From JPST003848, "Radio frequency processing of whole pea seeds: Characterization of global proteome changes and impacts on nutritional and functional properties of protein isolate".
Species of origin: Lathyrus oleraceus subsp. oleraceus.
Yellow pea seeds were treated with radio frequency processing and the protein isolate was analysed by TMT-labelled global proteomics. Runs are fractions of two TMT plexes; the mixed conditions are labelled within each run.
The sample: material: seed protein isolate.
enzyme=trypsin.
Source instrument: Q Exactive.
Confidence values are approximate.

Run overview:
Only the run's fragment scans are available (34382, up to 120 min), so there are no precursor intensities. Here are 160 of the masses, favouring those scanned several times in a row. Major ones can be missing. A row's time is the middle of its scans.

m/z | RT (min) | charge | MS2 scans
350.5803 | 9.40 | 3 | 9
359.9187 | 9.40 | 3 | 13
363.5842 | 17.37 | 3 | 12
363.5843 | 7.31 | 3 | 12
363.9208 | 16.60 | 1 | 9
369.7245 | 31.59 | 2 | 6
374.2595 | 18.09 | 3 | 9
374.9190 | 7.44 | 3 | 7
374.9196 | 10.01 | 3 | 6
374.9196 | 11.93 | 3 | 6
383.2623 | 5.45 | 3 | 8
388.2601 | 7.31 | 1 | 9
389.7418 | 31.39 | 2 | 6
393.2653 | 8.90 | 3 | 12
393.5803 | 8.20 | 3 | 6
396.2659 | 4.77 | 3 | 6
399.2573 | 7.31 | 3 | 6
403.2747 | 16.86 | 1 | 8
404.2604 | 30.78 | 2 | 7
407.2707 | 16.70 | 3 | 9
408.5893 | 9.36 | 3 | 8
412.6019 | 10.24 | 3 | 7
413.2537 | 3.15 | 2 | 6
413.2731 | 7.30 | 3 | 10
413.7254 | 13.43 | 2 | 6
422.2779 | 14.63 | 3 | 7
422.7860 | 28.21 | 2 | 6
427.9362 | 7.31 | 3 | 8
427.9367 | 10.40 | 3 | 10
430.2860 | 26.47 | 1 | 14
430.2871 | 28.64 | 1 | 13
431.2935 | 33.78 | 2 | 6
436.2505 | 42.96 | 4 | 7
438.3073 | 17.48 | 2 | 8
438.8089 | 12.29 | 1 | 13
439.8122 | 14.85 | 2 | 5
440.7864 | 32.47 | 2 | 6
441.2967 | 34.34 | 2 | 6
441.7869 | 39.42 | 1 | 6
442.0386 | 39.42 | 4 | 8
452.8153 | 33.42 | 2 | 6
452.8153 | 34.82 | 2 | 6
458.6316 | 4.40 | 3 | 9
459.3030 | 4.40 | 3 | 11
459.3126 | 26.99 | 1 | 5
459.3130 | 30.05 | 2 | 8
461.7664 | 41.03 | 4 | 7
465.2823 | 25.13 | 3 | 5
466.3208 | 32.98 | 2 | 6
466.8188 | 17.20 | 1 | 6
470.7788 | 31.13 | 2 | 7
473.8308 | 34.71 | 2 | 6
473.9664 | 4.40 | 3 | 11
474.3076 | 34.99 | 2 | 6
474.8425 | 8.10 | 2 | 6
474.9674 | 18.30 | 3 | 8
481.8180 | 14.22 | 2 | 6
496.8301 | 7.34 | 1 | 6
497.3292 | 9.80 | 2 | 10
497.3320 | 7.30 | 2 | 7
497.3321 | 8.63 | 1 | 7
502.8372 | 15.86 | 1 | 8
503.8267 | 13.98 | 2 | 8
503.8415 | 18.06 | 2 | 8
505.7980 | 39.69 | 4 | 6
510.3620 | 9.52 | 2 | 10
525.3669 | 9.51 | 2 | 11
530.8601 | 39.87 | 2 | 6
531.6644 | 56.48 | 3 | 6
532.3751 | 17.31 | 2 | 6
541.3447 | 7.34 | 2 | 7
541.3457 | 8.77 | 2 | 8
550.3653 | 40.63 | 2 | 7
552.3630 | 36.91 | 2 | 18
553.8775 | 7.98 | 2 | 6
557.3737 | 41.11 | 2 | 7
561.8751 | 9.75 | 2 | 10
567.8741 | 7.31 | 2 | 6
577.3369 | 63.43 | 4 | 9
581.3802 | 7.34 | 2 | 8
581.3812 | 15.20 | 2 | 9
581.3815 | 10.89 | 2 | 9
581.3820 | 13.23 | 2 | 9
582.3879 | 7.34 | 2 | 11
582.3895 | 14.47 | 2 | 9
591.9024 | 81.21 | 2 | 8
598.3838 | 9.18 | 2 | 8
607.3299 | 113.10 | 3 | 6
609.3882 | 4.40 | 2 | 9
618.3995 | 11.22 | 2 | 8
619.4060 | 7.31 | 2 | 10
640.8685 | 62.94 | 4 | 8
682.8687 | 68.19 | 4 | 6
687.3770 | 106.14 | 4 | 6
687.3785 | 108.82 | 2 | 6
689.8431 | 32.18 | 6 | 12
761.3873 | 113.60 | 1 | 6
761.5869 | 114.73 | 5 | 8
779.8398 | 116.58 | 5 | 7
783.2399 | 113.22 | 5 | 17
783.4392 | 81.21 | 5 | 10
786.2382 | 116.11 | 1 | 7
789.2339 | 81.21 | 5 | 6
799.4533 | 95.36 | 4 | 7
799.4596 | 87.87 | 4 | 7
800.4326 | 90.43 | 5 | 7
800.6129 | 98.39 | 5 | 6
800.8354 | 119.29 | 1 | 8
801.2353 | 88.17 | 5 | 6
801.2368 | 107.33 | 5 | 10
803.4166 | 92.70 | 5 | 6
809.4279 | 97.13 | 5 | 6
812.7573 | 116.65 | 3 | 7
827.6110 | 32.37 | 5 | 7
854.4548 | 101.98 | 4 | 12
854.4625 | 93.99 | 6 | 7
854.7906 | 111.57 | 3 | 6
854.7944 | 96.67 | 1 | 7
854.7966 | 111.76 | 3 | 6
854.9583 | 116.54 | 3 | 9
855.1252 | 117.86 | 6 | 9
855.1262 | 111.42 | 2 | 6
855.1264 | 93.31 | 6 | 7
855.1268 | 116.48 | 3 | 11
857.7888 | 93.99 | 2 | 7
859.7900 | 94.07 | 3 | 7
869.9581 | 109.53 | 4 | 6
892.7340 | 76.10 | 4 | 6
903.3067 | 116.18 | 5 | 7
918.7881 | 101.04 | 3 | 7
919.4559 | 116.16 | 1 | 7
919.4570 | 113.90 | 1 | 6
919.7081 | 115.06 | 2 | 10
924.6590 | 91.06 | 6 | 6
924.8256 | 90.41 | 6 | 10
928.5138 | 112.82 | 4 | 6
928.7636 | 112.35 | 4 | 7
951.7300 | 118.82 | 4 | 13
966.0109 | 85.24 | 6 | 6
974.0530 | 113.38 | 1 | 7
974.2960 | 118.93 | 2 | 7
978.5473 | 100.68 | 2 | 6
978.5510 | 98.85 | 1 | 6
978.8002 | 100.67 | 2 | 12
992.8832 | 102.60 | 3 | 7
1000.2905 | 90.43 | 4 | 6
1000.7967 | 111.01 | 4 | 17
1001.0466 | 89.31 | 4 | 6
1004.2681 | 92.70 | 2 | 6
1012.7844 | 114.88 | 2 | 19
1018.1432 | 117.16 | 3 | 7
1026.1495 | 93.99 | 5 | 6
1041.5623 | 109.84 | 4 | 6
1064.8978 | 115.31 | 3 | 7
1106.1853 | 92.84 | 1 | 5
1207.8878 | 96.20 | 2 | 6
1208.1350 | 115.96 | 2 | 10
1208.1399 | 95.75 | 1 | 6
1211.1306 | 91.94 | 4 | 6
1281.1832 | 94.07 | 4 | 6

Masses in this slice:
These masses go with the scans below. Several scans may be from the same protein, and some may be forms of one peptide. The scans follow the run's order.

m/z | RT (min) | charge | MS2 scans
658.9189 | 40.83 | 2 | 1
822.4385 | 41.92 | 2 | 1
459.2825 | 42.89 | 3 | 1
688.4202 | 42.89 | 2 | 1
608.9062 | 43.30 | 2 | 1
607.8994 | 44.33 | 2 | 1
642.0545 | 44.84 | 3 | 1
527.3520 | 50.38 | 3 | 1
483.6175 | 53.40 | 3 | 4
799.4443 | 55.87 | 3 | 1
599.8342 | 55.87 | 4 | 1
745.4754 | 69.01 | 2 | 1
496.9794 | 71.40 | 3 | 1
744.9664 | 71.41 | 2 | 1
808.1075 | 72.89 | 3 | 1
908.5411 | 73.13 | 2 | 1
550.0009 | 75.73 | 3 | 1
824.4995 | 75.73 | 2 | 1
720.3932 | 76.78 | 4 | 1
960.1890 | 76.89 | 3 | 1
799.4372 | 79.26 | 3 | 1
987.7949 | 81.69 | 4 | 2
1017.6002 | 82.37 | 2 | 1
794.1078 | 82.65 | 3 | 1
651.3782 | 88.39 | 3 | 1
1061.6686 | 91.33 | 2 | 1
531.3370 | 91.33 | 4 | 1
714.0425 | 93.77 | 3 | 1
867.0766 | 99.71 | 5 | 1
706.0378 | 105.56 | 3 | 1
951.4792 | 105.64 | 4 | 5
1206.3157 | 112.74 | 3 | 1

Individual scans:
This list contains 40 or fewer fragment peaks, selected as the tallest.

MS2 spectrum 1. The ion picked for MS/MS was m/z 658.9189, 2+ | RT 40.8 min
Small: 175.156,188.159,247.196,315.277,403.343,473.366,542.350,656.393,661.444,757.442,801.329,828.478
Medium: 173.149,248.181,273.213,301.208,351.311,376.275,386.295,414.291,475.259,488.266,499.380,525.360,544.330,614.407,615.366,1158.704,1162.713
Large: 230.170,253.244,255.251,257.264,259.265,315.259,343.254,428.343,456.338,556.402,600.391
Top candidate: [TMT6plex]-ALQNTALK[TMT6plex]
Est. probability: 90%
Protein: Fructose-bisphosphate aldolase 1, chloroplastic (Q01516)
Fragment assignments: 376.28: y(1), 661.44: y(4), 301.21: b(1), 414.29: b(2), 542.35: b(3), 656.39: b(4), 757.44: b(5), 828.48: b(6), 273.21: a(1), 386.30: a(2), 230.17: intact tag

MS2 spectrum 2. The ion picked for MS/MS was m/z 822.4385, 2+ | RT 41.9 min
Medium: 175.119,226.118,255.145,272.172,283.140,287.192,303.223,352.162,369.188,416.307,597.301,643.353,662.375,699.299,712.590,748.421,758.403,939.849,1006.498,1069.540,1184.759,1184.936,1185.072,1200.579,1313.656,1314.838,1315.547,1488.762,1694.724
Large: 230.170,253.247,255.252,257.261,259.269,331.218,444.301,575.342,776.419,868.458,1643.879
Top candidate: [TMT6plex]-TLMSNPQGSINPR
Est. probability: 99%
Protein: Enoyl reductase (ER) domain-containing protein (KIW84_046204, A0A9D4XML2)
Fragment assignments: 175.12: y(1), 272.17: y(2), 643.35: y(6), 868.46: y(8), 1069.54: y(10), 1200.58: y(11), 1313.66: y(12), 331.22: b(1), 444.30: b(2), 575.34: b(3), 662.38: b(4), 776.42: b(5), 255.15: y(2)-NH3, 369.19: y(3)-NH3, 758.40: b(5)-H2O, 303.22: a(1), 416.31: a(2), 748.42: a(5), 1643.88: prec, 226.12: int(PQ), 283.14: int(PQG), 597.30: int(PQGSIN), 230.17: intact tag

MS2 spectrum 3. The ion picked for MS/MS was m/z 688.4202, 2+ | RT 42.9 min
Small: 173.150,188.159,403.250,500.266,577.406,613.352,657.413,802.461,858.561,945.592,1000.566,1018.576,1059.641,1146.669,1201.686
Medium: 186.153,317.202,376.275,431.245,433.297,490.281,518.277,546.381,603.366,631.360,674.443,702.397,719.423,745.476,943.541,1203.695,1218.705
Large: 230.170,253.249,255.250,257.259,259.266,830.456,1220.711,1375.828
Top candidate: [TMT6plex]-SNSLAQLGK[TMT6plex]
Est. probability: 99%
Protein: Fructose-bisphosphate aldolase 1, chloroplastic (Q01516)
Fragment assignments: 376.28: y(1), 433.30: y(2), 546.38: y(3), 674.44: y(4), 745.48: y(5), 858.56: y(6), 945.59: y(7), 1059.64: y(8), 317.20: b(1), 431.25: b(2), 518.28: b(3), 631.36: b(4), 702.40: b(5), 830.46: b(6), 943.54: b(7), 1000.57: b(8), 657.41: y(4)-NH3, 500.27: b(3)-H2O, 613.35: b(4)-H2O, 403.25: a(2), 490.28: a(3), 603.37: a(4), 802.46: a(6), 1375.83: prec, 230.17: intact tag

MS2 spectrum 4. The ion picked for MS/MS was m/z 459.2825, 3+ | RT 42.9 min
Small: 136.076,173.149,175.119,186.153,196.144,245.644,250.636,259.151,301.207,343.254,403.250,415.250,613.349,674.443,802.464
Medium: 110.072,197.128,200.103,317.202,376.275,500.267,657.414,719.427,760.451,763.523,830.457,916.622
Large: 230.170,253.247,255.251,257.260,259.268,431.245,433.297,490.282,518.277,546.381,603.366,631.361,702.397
Same neutral mass as scan 3, at another charge and at about the same time. Shared peaks include that scan's b(3), b(4), b(5), b(6), y(1), y(2), y(3) and y(4).
Top candidate: [TMT6plex]-SNSLAQLGK[TMT6plex]
Est. probability: 99%
Protein: Fructose-bisphosphate aldolase 1, chloroplastic (Q01516)
Fragment assignments: 376.28: y(1), 433.30: y(2), 546.38: y(3), 674.44: y(4), 317.20: b(1), 431.25: b(2), 518.28: b(3), 631.36: b(4), 702.40: b(5), 830.46: b(6), 657.41: y(4)-NH3, 500.27: b(3)-H2O, 613.35: b(4)-H2O, 403.25: a(2), 490.28: a(3), 603.37: a(4), 802.46: a(6), 200.10: int(AQ), 230.17: intact tag

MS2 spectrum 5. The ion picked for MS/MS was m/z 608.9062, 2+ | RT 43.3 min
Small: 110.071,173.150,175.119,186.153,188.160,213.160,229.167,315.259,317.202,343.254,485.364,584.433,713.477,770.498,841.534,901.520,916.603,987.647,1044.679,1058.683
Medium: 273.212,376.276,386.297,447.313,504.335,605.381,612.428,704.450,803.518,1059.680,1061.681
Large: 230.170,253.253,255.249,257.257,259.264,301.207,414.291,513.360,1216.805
Top candidate: [TMT6plex]-AIVVTGAK[TMT6plex]
Est. probability: 99%
Protein: Peroxisomal fatty acid beta-oxidation multifunctional protein mfp2 (KIW84_014301, A0A9D5GZ09)
Fragment assignments: 376.28: y(1), 447.31: y(2), 504.34: y(3), 605.38: y(4), 704.45: y(5), 803.52: y(6), 916.60: y(7), 301.21: b(1), 414.29: b(2), 513.36: b(3), 612.43: b(4), 713.48: b(5), 770.50: b(6), 841.53: b(7), 273.21: a(1), 386.30: a(2), 485.36: a(3), 584.43: a(4), 1216.81: prec, 230.17: intact tag

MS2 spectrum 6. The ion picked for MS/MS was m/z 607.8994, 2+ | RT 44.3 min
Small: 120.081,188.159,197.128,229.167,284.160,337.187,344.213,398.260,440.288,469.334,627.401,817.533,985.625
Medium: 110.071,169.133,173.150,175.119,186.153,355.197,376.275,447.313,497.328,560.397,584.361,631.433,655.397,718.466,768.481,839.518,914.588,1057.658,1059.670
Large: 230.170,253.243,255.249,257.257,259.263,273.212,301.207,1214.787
Top candidate: [TMT6plex]-APVSALAK[TMT6plex]
Est. probability: 99%
Protein: Ras- protein RABH1b (KIW84_042379, A0A9D5ATB4)
Fragment assignments: 376.28: y(1), 447.31: y(2), 560.40: y(3), 631.43: y(4), 718.47: y(5), 817.53: y(6), 914.59: y(7), 301.21: b(1), 398.26: b(2), 497.33: b(3), 584.36: b(4), 655.40: b(5), 768.48: b(6), 839.52: b(7), 273.21: a(1), 469.33: a(3), 627.40: a(5), 1214.79: prec, 284.16: int(PVS), 355.20: int(PVSA), 230.17: intact tag

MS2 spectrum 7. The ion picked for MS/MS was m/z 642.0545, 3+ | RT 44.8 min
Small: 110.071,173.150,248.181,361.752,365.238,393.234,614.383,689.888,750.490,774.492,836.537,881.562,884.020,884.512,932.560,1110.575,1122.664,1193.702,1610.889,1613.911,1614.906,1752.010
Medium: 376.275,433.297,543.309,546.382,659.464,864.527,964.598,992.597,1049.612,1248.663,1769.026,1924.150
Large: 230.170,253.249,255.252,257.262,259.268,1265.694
Top candidate: [TMT6plex]-YK[TMT6plex]NQGTDLLGK[TMT6plex]
Est. probability: 99%
Protein: glutathione transferase (KIW84_055426, A0A9D5AFS8)
Fragment assignments: 376.28: y(1), 433.30: y(2), 546.38: y(3), 659.46: y(4), 774.49: y(5), 932.56: y(7), 393.23: b(1), 750.49: b(2), 864.53: b(3), 992.60: b(4), 1049.61: b(5), 1265.69: b(7), 689.89: b(8)++, 1248.66: b(7)-NH3, 365.24: a(1), 836.54: a(3), 964.60: a(4), 1924.15: prec, 230.17: intact tag

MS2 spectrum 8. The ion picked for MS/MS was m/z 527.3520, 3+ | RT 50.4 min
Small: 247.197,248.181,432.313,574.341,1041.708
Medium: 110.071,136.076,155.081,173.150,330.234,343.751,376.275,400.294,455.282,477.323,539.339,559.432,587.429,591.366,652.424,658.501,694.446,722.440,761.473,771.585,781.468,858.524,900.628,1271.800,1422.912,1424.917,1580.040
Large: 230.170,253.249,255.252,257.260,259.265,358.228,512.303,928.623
Top candidate: [TMT6plex]-K[TMT6plex]VLELYK[TMT6plex]
Est. probability: 99%
Protein: glutathione transferase (KIW84_055426, A0A9D5AFS8)
Fragment assignments: 376.28: y(1), 539.34: y(2), 652.42: y(3), 781.47: y(4), 587.43: b(1), 343.75: b(2)++, 400.29: b(3)++, 928.62: b(4), 1041.71: b(5), 559.43: a(1), 658.50: a(2), 771.59: a(3), 900.63: a(4), 1580.04: prec, 136.08: imm Y, 230.17: intact tag
Likely co-fragmented peptide: [TMT6plex]-QPGPIPGLNTK[TMT6plex] [z=3] - 455.28: b(2), 477.32: y(2), 512.30: b(3), 591.37: y(3), 722.44: b(5), 761.47: y(5), 858.52: y(6)

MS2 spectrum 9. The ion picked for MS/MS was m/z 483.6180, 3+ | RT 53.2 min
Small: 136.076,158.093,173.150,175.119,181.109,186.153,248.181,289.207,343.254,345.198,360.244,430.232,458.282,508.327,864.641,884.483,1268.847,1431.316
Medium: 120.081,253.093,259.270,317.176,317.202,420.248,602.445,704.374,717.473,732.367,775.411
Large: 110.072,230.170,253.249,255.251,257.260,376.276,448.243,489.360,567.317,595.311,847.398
Top candidate: [TMT6plex]-SMFHDLLK[TMT6plex]
Est. probability: 99%
Protein: Cytochrome P450 (KIW84_021764, A0A9D5B4E5)
Fragment assignments: 376.28: y(1), 489.36: y(2), 602.45: y(3), 717.47: y(4), 317.20: b(1), 448.24: b(2), 595.31: b(3), 732.37: b(4), 847.40: b(5), 430.23: b(2)-H2O, 289.21: a(1), 420.25: a(2), 567.32: a(3), 704.37: a(4), 253.09: int(HD), 110.07: imm H, 120.08: imm F, 230.17: intact tag

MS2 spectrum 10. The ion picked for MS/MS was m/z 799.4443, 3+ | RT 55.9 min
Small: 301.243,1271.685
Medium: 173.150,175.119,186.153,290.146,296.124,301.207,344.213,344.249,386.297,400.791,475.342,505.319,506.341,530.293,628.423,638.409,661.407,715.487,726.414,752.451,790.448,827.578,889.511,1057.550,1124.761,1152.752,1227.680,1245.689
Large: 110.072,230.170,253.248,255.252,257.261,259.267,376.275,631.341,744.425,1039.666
Top candidate: [TMT6plex]-NWTIPESLTHVHNYVK[TMT6plex]
Est. probability: 99%
Protein: Glutathione S-transferase dhar2 (KIW84_066386, A0A9D5ADR7)
Fragment assignments: 376.28: y(1), 475.34: y(2), 638.41: y(3), 752.45: y(4), 889.51: y(5), 344.21: b(1), 530.29: b(2), 631.34: b(3), 744.43: b(4), 1057.55: b(7), 1271.69: b(9), 726.41: b(4)-H2O, 110.07: imm H, 230.17: intact tag

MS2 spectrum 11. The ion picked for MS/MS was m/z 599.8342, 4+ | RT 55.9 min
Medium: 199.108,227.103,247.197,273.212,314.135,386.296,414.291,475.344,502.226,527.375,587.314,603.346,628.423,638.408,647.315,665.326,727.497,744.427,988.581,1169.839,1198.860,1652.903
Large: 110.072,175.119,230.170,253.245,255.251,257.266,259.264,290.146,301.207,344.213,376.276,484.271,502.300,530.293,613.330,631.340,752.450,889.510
The same neutral mass as scan 10, in a different charge state and at about the same time. Shared peaks include that scan's b(2), b(3), b(4), y(1), y(2), y(3), y(4) and y(5).
Top candidate: [TMT6plex]-NWTIPESLTHVHNYVK[TMT6plex]
Est. probability: 99%
Protein: Glutathione S-transferase dhar2 (KIW84_066386, A0A9D5ADR7)
Fragment assignments: 376.28: y(1), 475.34: y(2), 638.41: y(3), 752.45: y(4), 889.51: y(5), 988.58: y(6), 1652.90: y(12), 344.21: b(1), 530.29: b(2), 631.34: b(3), 744.43: b(4), 613.33: b(3)-H2O, 502.30: a(2), 603.35: a(3), 314.14: int(PES), 665.33: int(PESLTH), 110.07: imm H, 230.17: intact tag

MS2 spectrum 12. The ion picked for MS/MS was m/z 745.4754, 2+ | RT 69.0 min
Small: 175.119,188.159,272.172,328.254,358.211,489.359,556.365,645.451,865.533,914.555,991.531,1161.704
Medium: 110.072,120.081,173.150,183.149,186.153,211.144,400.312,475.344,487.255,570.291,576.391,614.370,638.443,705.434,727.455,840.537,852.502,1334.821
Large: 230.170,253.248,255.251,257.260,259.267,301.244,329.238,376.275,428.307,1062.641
Top candidate: [TMT6plex]-VVPLFETVK[TMT6plex]
Est. probability: 99%
Protein: phosphoenolpyruvate carboxylase (KIW84_064879, A0A9D4WDV9)
Fragment assignments: 376.28: y(1), 475.34: y(2), 576.39: y(3), 705.43: y(4), 852.50: y(5), 1062.64: y(7), 1161.70: y(8), 329.24: b(1), 428.31: b(2), 638.44: b(4), 914.56: b(6), 301.24: a(1), 400.31: a(2), 358.21: int(PLF), 487.26: int(PLFE), 120.08: imm F, 230.17: intact tag

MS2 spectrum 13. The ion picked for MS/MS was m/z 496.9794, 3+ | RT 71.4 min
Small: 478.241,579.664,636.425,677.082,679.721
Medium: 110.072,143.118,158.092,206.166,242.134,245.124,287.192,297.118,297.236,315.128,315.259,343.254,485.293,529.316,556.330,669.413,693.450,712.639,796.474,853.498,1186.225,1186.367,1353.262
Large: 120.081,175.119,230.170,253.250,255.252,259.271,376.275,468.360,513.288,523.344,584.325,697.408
Top candidate: [TMT6plex]-GPEALVGIFK[TMT6plex]
Est. probability: 99%
Protein: Enoyl reductase (ER) domain-containing protein (KIW84_046204, A0A9D4XML2)
Fragment assignments: 376.28: y(1), 523.34: y(2), 636.43: y(3), 693.45: y(4), 287.19: b(1), 513.29: b(3), 584.33: b(4), 697.41: b(5), 796.47: b(6), 853.50: b(7), 485.29: a(3), 556.33: a(4), 669.41: a(5), 120.08: imm F, 230.17: intact tag

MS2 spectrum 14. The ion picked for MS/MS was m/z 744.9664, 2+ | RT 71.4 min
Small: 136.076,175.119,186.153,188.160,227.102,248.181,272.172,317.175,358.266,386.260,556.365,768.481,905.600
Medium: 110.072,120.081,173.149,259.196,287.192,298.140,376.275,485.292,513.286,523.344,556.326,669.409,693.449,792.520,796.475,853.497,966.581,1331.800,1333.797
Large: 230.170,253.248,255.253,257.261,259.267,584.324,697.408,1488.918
Same neutral mass as scan 13, in a different charge state and at about the same time. The peaks in common include that scan's b(3), b(4), b(5), b(6), b(7), y(1), y(2) and y(4).
Top candidate: [TMT6plex]-GPEALVGIFK[TMT6plex]
Est. probability: 99%
Protein: Enoyl reductase (ER) domain-containing protein (KIW84_046204, A0A9D4XML2)
Fragment assignments: 376.28: y(1), 523.34: y(2), 693.45: y(4), 792.52: y(5), 905.60: y(6), 287.19: b(1), 513.29: b(3), 584.32: b(4), 697.41: b(5), 796.48: b(6), 853.50: b(7), 966.58: b(8), 358.27: y(1)-H2O, 259.20: a(1), 485.29: a(3), 556.33: a(4), 669.41: a(5), 768.48: a(6), 1488.92: prec, 298.14: int(PEA), 120.08: imm F, 230.17: intact tag

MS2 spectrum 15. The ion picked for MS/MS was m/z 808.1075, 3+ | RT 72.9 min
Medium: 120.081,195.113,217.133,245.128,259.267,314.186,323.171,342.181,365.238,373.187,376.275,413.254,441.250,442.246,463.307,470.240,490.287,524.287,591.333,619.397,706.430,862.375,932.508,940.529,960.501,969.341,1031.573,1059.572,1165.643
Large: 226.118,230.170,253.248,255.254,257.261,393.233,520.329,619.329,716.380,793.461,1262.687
Top candidate: [TMT6plex]-YPEPPFVTPPQFSSVGSK[TMT6plex]
Est. probability: 99%
Protein: Glutathione S-transferase dhar2 (KIW84_066386, A0A9D5ADR7)
Fragment assignments: 376.28: y(1), 463.31: y(2), 520.33: y(3), 619.40: y(4), 706.43: y(5), 793.46: y(6), 940.53: y(7), 1165.64: y(9), 1262.69: y(10), 393.23: b(1), 490.29: b(2), 619.33: b(3), 716.38: b(4), 960.50: b(6), 1059.57: b(7), 365.24: a(1), 591.33: a(3), 932.51: a(6), 1031.57: a(7), 195.11: int(PP), 217.13: int(PF-CO), 226.12: int(PQ), 245.13: int(PF), 323.17: int(PPQ), 342.18: int(PPF), 373.19: int(PQF), 441.25: int(PPFV), 470.24: int(PPQF), 120.08: imm F, 230.17: intact tag

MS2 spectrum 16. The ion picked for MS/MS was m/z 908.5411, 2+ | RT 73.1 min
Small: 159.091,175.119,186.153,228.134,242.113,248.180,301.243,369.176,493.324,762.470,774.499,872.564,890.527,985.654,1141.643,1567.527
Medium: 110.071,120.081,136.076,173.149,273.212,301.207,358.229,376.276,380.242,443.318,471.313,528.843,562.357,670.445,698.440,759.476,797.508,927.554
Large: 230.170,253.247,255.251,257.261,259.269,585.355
Top candidate: [TMT6plex]-AGLNIVEQSLWK[TMT6plex]
Est. probability: 99%
Protein: phosphoenolpyruvate carboxylase (KIW84_064879, A0A9D4WDV9)
Fragment assignments: 376.28: y(1), 562.36: y(2), 762.47: y(4), 890.53: y(5), 301.21: b(1), 358.23: b(2), 471.31: b(3), 585.36: b(4), 698.44: b(5), 797.51: b(6), 1141.64: b(9), 273.21: a(1), 443.32: a(3), 670.45: a(5), 159.09: imm W, 230.17: intact tag

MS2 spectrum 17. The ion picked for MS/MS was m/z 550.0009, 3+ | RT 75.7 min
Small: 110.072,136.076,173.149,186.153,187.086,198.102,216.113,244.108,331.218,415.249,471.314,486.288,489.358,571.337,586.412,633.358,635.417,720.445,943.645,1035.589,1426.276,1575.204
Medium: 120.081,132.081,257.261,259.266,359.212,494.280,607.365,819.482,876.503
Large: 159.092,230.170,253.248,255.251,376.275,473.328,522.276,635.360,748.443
Top candidate: [TMT6plex]-EYIIAGWLPK[TMT6plex]
Est. probability: 99%
Protein: Glutathione S-transferase dhar2 (KIW84_066386, A0A9D5ADR7)
Fragment assignments: 376.28: y(1), 473.33: y(2), 586.41: y(3), 359.21: b(1), 522.28: b(2), 635.36: b(3), 748.44: b(4), 819.48: b(5), 876.50: b(6), 331.22: a(1), 494.28: a(2), 607.37: a(3), 720.45: a(4), 216.11: int(GW-CO), 244.11: int(GW), 136.08: imm Y, 159.09: imm W, 230.17: intact tag

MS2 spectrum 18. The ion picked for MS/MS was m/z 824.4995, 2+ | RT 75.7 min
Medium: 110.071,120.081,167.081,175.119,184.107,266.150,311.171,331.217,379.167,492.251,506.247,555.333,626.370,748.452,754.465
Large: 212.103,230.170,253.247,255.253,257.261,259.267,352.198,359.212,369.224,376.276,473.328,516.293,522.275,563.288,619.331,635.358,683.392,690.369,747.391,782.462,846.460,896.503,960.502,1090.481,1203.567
Same neutral mass as scan 17, in a different charge state and at about the same time. Shared peaks include that scan's b(1), b(2), b(3), y(1) and y(2).
Top candidate: [TMT6plex]-EYIIAGWLPK[TMT6plex]
Est. probability: 90%
Protein: Glutathione S-transferase dhar2 (KIW84_066386, A0A9D5ADR7)
Fragment assignments: 376.28: y(1), 473.33: y(2), 359.21: b(1), 522.28: b(2), 635.36: b(3), 331.22: a(1), 230.17: intact tag

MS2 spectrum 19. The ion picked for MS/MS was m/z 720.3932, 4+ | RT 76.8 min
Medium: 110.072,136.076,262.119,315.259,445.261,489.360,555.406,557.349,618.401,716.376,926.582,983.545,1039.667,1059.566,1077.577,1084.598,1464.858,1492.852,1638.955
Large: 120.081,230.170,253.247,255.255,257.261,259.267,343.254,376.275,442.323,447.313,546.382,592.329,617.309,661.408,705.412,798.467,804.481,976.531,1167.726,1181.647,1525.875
Top candidate: [TMT6plex]-NTFLVGDTLVFNFPTGQHDVAK[TMT6plex]
Est. probability: 99%
Protein: Phytocyanin domain-containing protein (KIW84_041309, A0A9D5ARE5)
Fragment assignments: 376.28: y(1), 447.31: y(2), 546.38: y(3), 661.41: y(4), 798.47: y(5), 983.55: y(7), 1084.60: y(8), 1181.65: y(9), 445.26: b(2), 592.33: b(3), 705.41: b(4), 804.48: b(5), 976.53: b(7), 1077.58: b(8), 1059.57: b(8)-H2O, 262.12: int(FN), 110.07: imm H, 120.08: imm F, 230.17: intact tag

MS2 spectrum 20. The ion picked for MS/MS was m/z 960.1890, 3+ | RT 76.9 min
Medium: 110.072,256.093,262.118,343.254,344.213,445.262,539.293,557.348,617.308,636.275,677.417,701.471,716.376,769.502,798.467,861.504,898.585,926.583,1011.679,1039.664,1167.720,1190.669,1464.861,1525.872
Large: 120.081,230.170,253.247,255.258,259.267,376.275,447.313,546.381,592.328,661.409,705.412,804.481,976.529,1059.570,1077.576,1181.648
Same neutral mass as scan 19, at another charge and at about the same time. Recurring here: scan 19's b(7), b(8), y(1), y(2), y(3), y(4), y(5) and y(9).
Top candidate: [TMT6plex]-NTFLVGDTLVFNFPTGQHDVAK[TMT6plex]
Est. probability: 99%
Protein: Phytocyanin domain-containing protein (KIW84_041309, A0A9D5ARE5)
Fragment assignments: 376.28: y(1), 447.31: y(2), 546.38: y(3), 661.41: y(4), 798.47: y(5), 1181.65: y(9), 344.21: b(1), 445.26: b(2), 592.33: b(3), 705.41: b(4), 804.48: b(5), 861.50: b(6), 976.53: b(7), 1077.58: b(8), 1190.67: b(9), 1059.57: b(8)-H2O, 677.42: a(4), 262.12: int(FN), 636.28: int(PTGQHD), 110.07: imm H, 120.08: imm F, 230.17: intact tag

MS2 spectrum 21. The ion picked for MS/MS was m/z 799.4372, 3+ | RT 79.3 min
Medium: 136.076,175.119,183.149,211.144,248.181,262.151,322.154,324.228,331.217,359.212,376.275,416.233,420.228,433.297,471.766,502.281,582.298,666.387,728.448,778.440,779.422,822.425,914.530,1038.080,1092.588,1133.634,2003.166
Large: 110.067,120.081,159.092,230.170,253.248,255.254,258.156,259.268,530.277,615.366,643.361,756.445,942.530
Top candidate: [TMT6plex]-EGNLIWPLLLDNVRPDM[Oxidation]R
Est. probability: 90%
Protein: NADP-dependent glyceraldehyde-3-phosphate dehydrogenase (GAPN, P81406)
Fragment assignments: 175.12: y(1), 322.15: y(2), 359.21: b(1), 416.23: b(2), 530.28: b(3), 643.36: b(4), 756.45: b(5), 942.53: b(6), 1038.08: b(16)++, 258.16: y(2)-CH4SO, 331.22: a(1), 502.28: a(3), 615.37: a(4), 728.45: a(5), 914.53: a(6), 324.23: int(PLL), 159.09: imm W, 230.17: intact tag

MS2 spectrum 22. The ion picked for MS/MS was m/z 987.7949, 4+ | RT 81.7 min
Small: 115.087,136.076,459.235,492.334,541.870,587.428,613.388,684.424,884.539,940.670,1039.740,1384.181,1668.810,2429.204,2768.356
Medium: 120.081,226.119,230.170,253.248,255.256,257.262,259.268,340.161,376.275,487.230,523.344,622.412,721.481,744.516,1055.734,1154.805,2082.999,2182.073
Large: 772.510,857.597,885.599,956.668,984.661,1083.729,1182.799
Top candidate: [+229.1629]-K[+229.1629]TPVVVGNC[+45.9877]TGFAVNRMFFPYTQAALLLVER at M+2
Est. probability: 50%
Also possible: anything else (50%)
Protein: a variant or close relative of Peroxisomal fatty acid beta-oxidation multifunctional protein mfp2 (KIW84_014301, A0A9D5GZ09), if the peptide is right
Fragment assignments: 884.54: y(8), 587.43: b(1), 492.33: b(5)++, 541.87: b(6)++, 120.08: imm F, 136.08: imm Y, 230.17: intact tag

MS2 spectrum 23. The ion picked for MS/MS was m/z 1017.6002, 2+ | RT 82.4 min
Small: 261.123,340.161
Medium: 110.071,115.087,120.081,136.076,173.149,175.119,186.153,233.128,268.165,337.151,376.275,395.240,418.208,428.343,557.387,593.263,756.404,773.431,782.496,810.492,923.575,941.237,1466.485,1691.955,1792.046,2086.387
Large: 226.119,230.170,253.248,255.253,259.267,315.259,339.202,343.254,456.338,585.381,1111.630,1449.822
Top candidate: [TMT6plex]-LLEPQLPQLPGIAPYR
Est. probability: 90%
Protein: phosphoenolpyruvate carboxylase (KIW84_064879, A0A9D4WDV9)
Fragment assignments: 175.12: y(1), 773.43: y(7), 1111.63: y(10), 1449.82: y(13), 1691.96: y(15), 343.25: b(1), 456.34: b(2), 585.38: b(3), 810.49: b(5), 923.58: b(6), 418.21: y(3)-NH3, 756.40: y(7)-NH3, 315.26: a(1), 428.34: a(2), 557.39: a(3), 782.50: a(5), 226.12: int(PQ), 233.13: int(PY-CO), 261.12: int(PY), 268.17: int(LPG), 339.20: int(PQL), 136.08: imm Y, 230.17: intact tag

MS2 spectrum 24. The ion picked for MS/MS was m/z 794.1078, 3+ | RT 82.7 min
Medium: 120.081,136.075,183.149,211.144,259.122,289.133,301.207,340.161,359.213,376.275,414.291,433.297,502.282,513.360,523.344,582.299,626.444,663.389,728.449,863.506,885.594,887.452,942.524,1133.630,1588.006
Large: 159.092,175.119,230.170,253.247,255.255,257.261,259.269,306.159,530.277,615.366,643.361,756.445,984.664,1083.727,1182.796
Compared with scan 21, the neutral mass is about 15.99 Da lighter. The peaks in common include that scan's b(1), b(3), b(4), b(5), b(6) and y(1). Shifted by that mass: that scan's y(2) to 306.16.
Top candidate: [TMT6plex]-EGNLIWPLLLDNVRPDMR
Est. probability: 90%
Protein: NADP-dependent glyceraldehyde-3-phosphate dehydrogenase (GAPN, P81406)
Fragment assignments: 175.12: y(1), 306.16: y(2), 887.45: y(7), 359.21: b(1), 530.28: b(3), 643.36: b(4), 756.45: b(5), 942.52: b(6), 289.13: y(2)-NH3, 502.28: a(3), 615.37: a(4), 728.45: a(5), 159.09: imm W, 230.17: intact tag
Likely co-fragmented peptide: [TMT6plex]-AIVIVTVTEGK[TMT6plex] [z=2] - 376.28: y(1), 414.29: b(2), 433.30: y(2), 513.36: b(3), 626.44: b(4), 663.39: y(4), 863.51: y(6)

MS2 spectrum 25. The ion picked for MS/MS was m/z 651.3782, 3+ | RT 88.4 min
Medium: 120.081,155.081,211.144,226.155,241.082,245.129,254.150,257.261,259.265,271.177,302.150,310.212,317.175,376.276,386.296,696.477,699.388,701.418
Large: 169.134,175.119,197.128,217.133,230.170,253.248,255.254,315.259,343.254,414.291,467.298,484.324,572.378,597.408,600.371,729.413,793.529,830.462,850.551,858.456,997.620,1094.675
Top candidate: [TMT6plex]-IAWEEPFGPVLPVIR
Est. probability: 99%
Protein: NADP-dependent glyceraldehyde-3-phosphate dehydrogenase (GAPN, P81406)
Fragment assignments: 175.12: y(1), 484.32: y(4), 597.41: y(5), 696.48: y(6), 793.53: y(7), 850.55: y(8), 997.62: y(9), 1094.68: y(10), 343.25: b(1), 414.29: b(2), 600.37: b(3), 729.41: b(4), 858.46: b(5), 271.18: y(2)-NH3, 467.30: y(4)-NH3, 315.26: a(1), 386.30: a(2), 572.38: a(3), 701.42: a(4), 830.46: a(5), 155.08: int(GP), 169.13: int(PV-CO), 197.13: int(PV), 211.14: int(LP), 217.13: int(PF-CO), 245.13: int(PF), 254.15: int(GPV), 302.15: int(PFG), 310.21: int(PVL), 120.08: imm F, 230.17: intact tag

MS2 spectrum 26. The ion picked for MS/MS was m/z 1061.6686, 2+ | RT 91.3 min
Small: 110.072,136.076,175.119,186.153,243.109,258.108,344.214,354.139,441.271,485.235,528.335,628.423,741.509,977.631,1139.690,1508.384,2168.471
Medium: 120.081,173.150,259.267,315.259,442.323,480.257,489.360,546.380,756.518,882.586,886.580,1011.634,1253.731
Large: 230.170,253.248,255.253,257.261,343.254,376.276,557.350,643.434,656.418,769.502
Top candidate: [TMT6plex]-IVDVLIEQNIIPGIK[TMT6plex]
Est. probability: 99%
Protein: Fructose-bisphosphate aldolase 1, chloroplastic (Q01516)
Fragment assignments: 376.28: y(1), 489.36: y(2), 546.38: y(3), 643.43: y(4), 756.52: y(5), 343.25: b(1), 442.32: b(2), 557.35: b(3), 656.42: b(4), 769.50: b(5), 882.59: b(6), 1011.63: b(7), 1139.69: b(8), 1253.73: b(9), 315.26: a(1), 628.42: a(4), 741.51: a(5), 243.11: int(QN), 258.11: int(EQ), 441.27: int(DVLI), 485.24: int(IEQN), 230.17: intact tag

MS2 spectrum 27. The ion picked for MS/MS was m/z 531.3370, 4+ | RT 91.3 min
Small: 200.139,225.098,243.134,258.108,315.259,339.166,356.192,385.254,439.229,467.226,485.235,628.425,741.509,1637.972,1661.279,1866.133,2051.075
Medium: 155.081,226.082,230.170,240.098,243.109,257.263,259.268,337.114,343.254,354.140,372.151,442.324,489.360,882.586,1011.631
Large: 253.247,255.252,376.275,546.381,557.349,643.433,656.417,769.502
The same neutral mass as scan 26, at another charge and at about the same time. Recurring here: scan 26's b(4), b(5), b(6), b(7), y(1), y(2), y(3) and y(4).
Top candidate: [TMT6plex]-IVDVLIEQNIIPGIK[TMT6plex]
Est. probability: 99%
Protein: Fructose-bisphosphate aldolase 1, chloroplastic (Q01516)
Fragment assignments: 376.28: y(1), 489.36: y(2), 546.38: y(3), 643.43: y(4), 343.25: b(1), 442.32: b(2), 557.35: b(3), 656.42: b(4), 769.50: b(5), 882.59: b(6), 1011.63: b(7), 315.26: a(1), 628.43: a(4), 741.51: a(5), 155.08: int(PG), 240.10: int(EQ-H2O), 243.11: int(QN), 243.13: int(IE), 258.11: int(EQ), 354.14: int(EQN-H2O), 356.19: int(QNI), 372.15: int(EQN), 485.24: int(IEQN), 230.17: intact tag

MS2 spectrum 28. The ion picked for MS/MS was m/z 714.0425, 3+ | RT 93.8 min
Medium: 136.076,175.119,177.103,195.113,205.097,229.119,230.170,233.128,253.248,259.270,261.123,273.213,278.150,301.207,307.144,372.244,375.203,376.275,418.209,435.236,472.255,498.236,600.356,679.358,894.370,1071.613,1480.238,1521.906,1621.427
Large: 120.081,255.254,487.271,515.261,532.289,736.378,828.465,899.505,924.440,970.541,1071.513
Top candidate: [TMT6plex]-AADLDIAAVFGMGFPPYR
Est. probability: 99%
Protein: Peroxisomal fatty acid beta-oxidation multifunctional protein mfp2 (KIW84_014301, A0A9D5GZ09)
Fragment assignments: 175.12: y(1), 435.24: y(3), 532.29: y(4), 679.36: y(5), 736.38: y(6), 924.44: y(8), 1071.51: y(9), 301.21: b(1), 372.24: b(2), 487.27: b(3), 600.36: b(4), 828.47: b(6), 899.51: b(7), 970.54: b(8), 418.21: y(3)-NH3, 515.26: y(4)-NH3, 273.21: a(1), 177.10: int(FG-CO), 195.11: int(PP), 205.10: int(FG), 229.12: int(DL), 233.13: int(PY-CO), 261.12: int(PY), 375.20: int(AVFG), 120.08: imm F, 136.08: imm Y, 230.17: intact tag

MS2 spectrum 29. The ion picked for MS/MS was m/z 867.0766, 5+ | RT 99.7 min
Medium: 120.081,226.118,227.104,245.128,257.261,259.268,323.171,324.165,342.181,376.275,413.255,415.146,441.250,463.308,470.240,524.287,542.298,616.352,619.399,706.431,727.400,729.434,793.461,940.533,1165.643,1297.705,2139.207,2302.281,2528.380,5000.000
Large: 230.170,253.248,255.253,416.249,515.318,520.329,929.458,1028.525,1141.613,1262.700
Against scan 15, the neutral mass is about 1909.05 Da heavier. The peaks in common include scan 15's y(2), y(3), y(4), y(5), y(6), y(7), y(9) and y(10). Moved by the same mass: that scan's b(1) to 2302.28 (b(16) here), b(3) to 2528.38 (b(18) here).
Top candidate: [TMT6plex]-WVPDSDVIVGLLEEK[TMT6plex]YPEPPFVTPPQFSSVGSK[TMT6plex]
Est. probability: 99%
Protein: Glutathione S-transferase dhar2 (KIW84_066386, A0A9D5ADR7)
Fragment assignments: 376.28: y(1), 463.31: y(2), 520.33: y(3), 619.40: y(4), 706.43: y(5), 793.46: y(6), 940.53: y(7), 1165.64: y(9), 1262.70: y(10), 416.25: b(1), 515.32: b(2), 727.40: b(4), 929.46: b(6), 1028.53: b(7), 1141.61: b(8), 1297.71: b(10), 2139.21: b(15), 2302.28: b(16), 2528.38: b(18), 226.12: int(PQ), 227.10: int(PE), 245.13: int(PF), 323.17: int(PPQ), 342.18: int(PPF), 415.15: int(PDSD), 441.25: int(PPFV), 470.24: int(PPQF), 542.30: int(PPFVT), 616.35: int(EEK[TMT6plex]), 729.43: int(LEEK[TMT6plex]), 120.08: imm F, 230.17: intact tag

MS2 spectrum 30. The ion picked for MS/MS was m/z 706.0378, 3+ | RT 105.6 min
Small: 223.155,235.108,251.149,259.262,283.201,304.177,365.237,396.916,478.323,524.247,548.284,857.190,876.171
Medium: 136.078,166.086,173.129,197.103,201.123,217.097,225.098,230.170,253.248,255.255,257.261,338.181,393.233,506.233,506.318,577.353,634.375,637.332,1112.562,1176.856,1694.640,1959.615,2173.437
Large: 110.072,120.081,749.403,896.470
Top candidate: [TMT6plex]-YLAGDFFSLADLSHLAF
Est. probability: 90%
Protein: glutathione transferase (KIW84_055426, A0A9D5AFS8)
Fragment assignments: 166.09: y(1), 393.23: b(1), 506.32: b(2), 577.35: b(3), 634.38: b(4), 749.40: b(5), 896.47: b(6), 1112.56: b(8)-H2O, 365.24: a(1), 478.32: a(2), 173.13: int(SL-CO), 197.10: int(SH-CO), 201.12: int(SL), 217.10: int(FS-H2O), 223.16: int(HL-CO), 225.10: int(SH), 235.11: int(FS), 251.15: int(HL), 338.18: int(LSH), 110.07: imm H, 120.08: imm F, 136.08: imm Y, 230.17: intact tag

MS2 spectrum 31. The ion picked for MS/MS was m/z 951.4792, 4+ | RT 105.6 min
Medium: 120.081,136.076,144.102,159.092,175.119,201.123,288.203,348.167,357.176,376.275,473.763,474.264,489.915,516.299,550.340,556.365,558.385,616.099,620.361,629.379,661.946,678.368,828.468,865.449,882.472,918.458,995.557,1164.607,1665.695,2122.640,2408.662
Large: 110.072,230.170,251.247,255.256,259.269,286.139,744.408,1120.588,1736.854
Top candidate: no confident match

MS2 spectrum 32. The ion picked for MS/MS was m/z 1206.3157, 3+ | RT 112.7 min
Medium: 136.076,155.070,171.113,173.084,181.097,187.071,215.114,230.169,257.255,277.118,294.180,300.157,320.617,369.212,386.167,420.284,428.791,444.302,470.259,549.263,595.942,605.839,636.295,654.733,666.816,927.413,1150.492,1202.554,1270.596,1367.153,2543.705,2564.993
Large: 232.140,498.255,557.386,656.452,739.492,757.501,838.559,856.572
Top candidate: [TMT6plex]-TLLVTVPTLGEYISGAILFEETLYQSTTDGR
Est. probability: 90%
Protein: Fructose-bisphosphate aldolase 1, chloroplastic (Q01516)
Fragment assignments: 232.14: y(2), 549.26: y(5), 636.30: y(6), 927.41: y(8), 1270.60: y(11), 444.30: b(2), 557.39: b(3), 656.45: b(4), 757.50: b(5), 856.57: b(6), 215.11: y(2)-NH3, 739.49: b(5)-H2O, 838.56: b(6)-H2O, 171.11: int(LG), 187.07: int(GE), 277.12: int(FE), 300.16: int(LGE), 369.21: int(PTLG), 498.26: int(PTLGE), 136.08: imm Y, 230.17: intact tag

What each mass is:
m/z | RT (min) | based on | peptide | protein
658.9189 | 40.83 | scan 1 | [TMT6plex]-ALQNTALK[TMT6plex] | Fructose-bisphosphate aldolase 1, chloroplastic (Q01516)
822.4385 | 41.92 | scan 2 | [TMT6plex]-TLMSNPQGSINPR | Enoyl reductase (ER) domain-containing protein (A0A9D4XML2)
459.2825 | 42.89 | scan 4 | [TMT6plex]-SNSLAQLGK[TMT6plex] | Fructose-bisphosphate aldolase 1, chloroplastic (Q01516)
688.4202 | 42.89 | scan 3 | [TMT6plex]-SNSLAQLGK[TMT6plex] | Fructose-bisphosphate aldolase 1, chloroplastic (Q01516)
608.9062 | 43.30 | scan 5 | [TMT6plex]-AIVVTGAK[TMT6plex] | Peroxisomal fatty acid beta-oxidation multifunctional protein mfp2 (A0A9D5GZ09)
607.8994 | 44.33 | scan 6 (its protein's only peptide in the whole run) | [TMT6plex]-APVSALAK[TMT6plex] | Ras- protein RABH1b (A0A9D5ATB4) (rests on one peptide)
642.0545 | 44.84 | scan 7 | [TMT6plex]-YK[TMT6plex]NQGTDLLGK[TMT6plex] | glutathione transferase (A0A9D5AFS8)
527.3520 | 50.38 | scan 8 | [TMT6plex]-K[TMT6plex]VLELYK[TMT6plex] | glutathione transferase (A0A9D5AFS8)
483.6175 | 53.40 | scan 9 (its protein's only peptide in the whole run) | [TMT6plex]-SMFHDLLK[TMT6plex] | Cytochrome P450 (A0A9D5B4E5) (rests on one peptide)
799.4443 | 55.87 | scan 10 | [TMT6plex]-NWTIPESLTHVHNYVK[TMT6plex] | Glutathione S-transferase dhar2 (A0A9D5ADR7)
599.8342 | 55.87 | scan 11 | [TMT6plex]-NWTIPESLTHVHNYVK[TMT6plex] | Glutathione S-transferase dhar2 (A0A9D5ADR7)
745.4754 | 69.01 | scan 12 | [TMT6plex]-VVPLFETVK[TMT6plex] | phosphoenolpyruvate carboxylase (A0A9D4WDV9)
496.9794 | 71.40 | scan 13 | [TMT6plex]-GPEALVGIFK[TMT6plex] | Enoyl reductase (ER) domain-containing protein (A0A9D4XML2)
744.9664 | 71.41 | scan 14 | [TMT6plex]-GPEALVGIFK[TMT6plex] | Enoyl reductase (ER) domain-containing protein (A0A9D4XML2)
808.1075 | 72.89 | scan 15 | [TMT6plex]-YPEPPFVTPPQFSSVGSK[TMT6plex] | Glutathione S-transferase dhar2 (A0A9D5ADR7)
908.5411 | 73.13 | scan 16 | [TMT6plex]-AGLNIVEQSLWK[TMT6plex] | phosphoenolpyruvate carboxylase (A0A9D4WDV9)
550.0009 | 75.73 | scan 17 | [TMT6plex]-EYIIAGWLPK[TMT6plex] | Glutathione S-transferase dhar2 (A0A9D5ADR7)
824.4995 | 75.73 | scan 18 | [TMT6plex]-EYIIAGWLPK[TMT6plex] | Glutathione S-transferase dhar2 (A0A9D5ADR7)
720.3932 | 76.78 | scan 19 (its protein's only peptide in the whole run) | [TMT6plex]-NTFLVGDTLVFNFPTGQHDVAK[TMT6plex] | Phytocyanin domain-containing protein (A0A9D5ARE5) (rests on one peptide)
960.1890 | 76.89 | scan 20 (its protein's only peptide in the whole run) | [TMT6plex]-NTFLVGDTLVFNFPTGQHDVAK[TMT6plex] | Phytocyanin domain-containing protein (A0A9D5ARE5) (rests on one peptide)
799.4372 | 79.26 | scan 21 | [TMT6plex]-EGNLIWPLLLDNVRPDM[Oxidation]R | GAPN
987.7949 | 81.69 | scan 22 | [+229.1629]-K[+229.1629]TPVVVGNC[+45.9877]TGFAVNRMFFPYTQAALLLVER at M+2 (only a guess) | a variant or close relative of Peroxisomal fatty acid beta-oxidation multifunctional protein mfp2 (A0A9D5GZ09), if the peptide is right
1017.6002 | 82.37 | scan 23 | [TMT6plex]-LLEPQLPQLPGIAPYR | phosphoenolpyruvate carboxylase (A0A9D4WDV9)
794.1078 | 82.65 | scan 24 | [TMT6plex]-EGNLIWPLLLDNVRPDMR | GAPN
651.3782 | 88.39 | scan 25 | [TMT6plex]-IAWEEPFGPVLPVIR | GAPN
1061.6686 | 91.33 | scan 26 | [TMT6plex]-IVDVLIEQNIIPGIK[TMT6plex] | Fructose-bisphosphate aldolase 1, chloroplastic (Q01516)
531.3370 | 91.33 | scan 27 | [TMT6plex]-IVDVLIEQNIIPGIK[TMT6plex] | Fructose-bisphosphate aldolase 1, chloroplastic (Q01516)
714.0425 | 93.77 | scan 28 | [TMT6plex]-AADLDIAAVFGMGFPPYR | Peroxisomal fatty acid beta-oxidation multifunctional protein mfp2 (A0A9D5GZ09)
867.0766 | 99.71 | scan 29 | [TMT6plex]-WVPDSDVIVGLLEEK[TMT6plex]YPEPPFVTPPQFSSVGSK[TMT6plex] | Glutathione S-transferase dhar2 (A0A9D5ADR7)
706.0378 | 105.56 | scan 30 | [TMT6plex]-YLAGDFFSLADLSHLAF | glutathione transferase (A0A9D5AFS8)
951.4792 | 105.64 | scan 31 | unlabelled | -
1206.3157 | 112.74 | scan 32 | [TMT6plex]-TLLVTVPTLGEYISGAILFEETLYQSTTDGR | Fructose-bisphosphate aldolase 1, chloroplastic (Q01516)

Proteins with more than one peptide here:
- Scans 1, 3, 4, 26, 27 and 32: 4 peptides of Fructose-bisphosphate aldolase 1, chloroplastic (Q01516). These scans cover residues 58-88, 90-104, 298-305 and 327-335 of its 356 residues.
- Scans 2, 13 and 14: 2 peptides of Enoyl reductase (ER) domain-containing protein (KIW84_046204, A0A9D4XML2). These scans cover residues 58-70 and 321-330 of its 344 residues.
- Scans 5 and 28: 2 peptides of Peroxisomal fatty acid beta-oxidation multifunctional protein mfp2 (KIW84_014301, A0A9D5GZ09). These scans cover residues 51-58 and 648-665 of its 722 residues. Scan 22 may belong here too.
- Scans 7, 8 and 30: 3 peptides of glutathione transferase (KIW84_055426, A0A9D5AFS8). These scans cover residues 67-77, 145-161 and 196-202 of its 205 residues.
- Scans 10, 11, 15, 17, 18 and 29: 4 peptides of Glutathione S-transferase dhar2 (KIW84_066386, A0A9D5ADR7). These scans cover residues 91-123, 191-206 and 222-231 of its 234 residues.
- Scans 12, 16 and 23: 3 peptides of phosphoenolpyruvate carboxylase (KIW84_064879, A0A9D4WDV9). These scans cover residues 220-231, 443-458 and 658-666 of its 1040 residues.
- Scans 21, 24 and 25: 2 peptides of NADP-dependent glyceraldehyde-3-phosphate dehydrogenase (GAPN, P81406). These scans cover residues 369-401 of its 496 residues.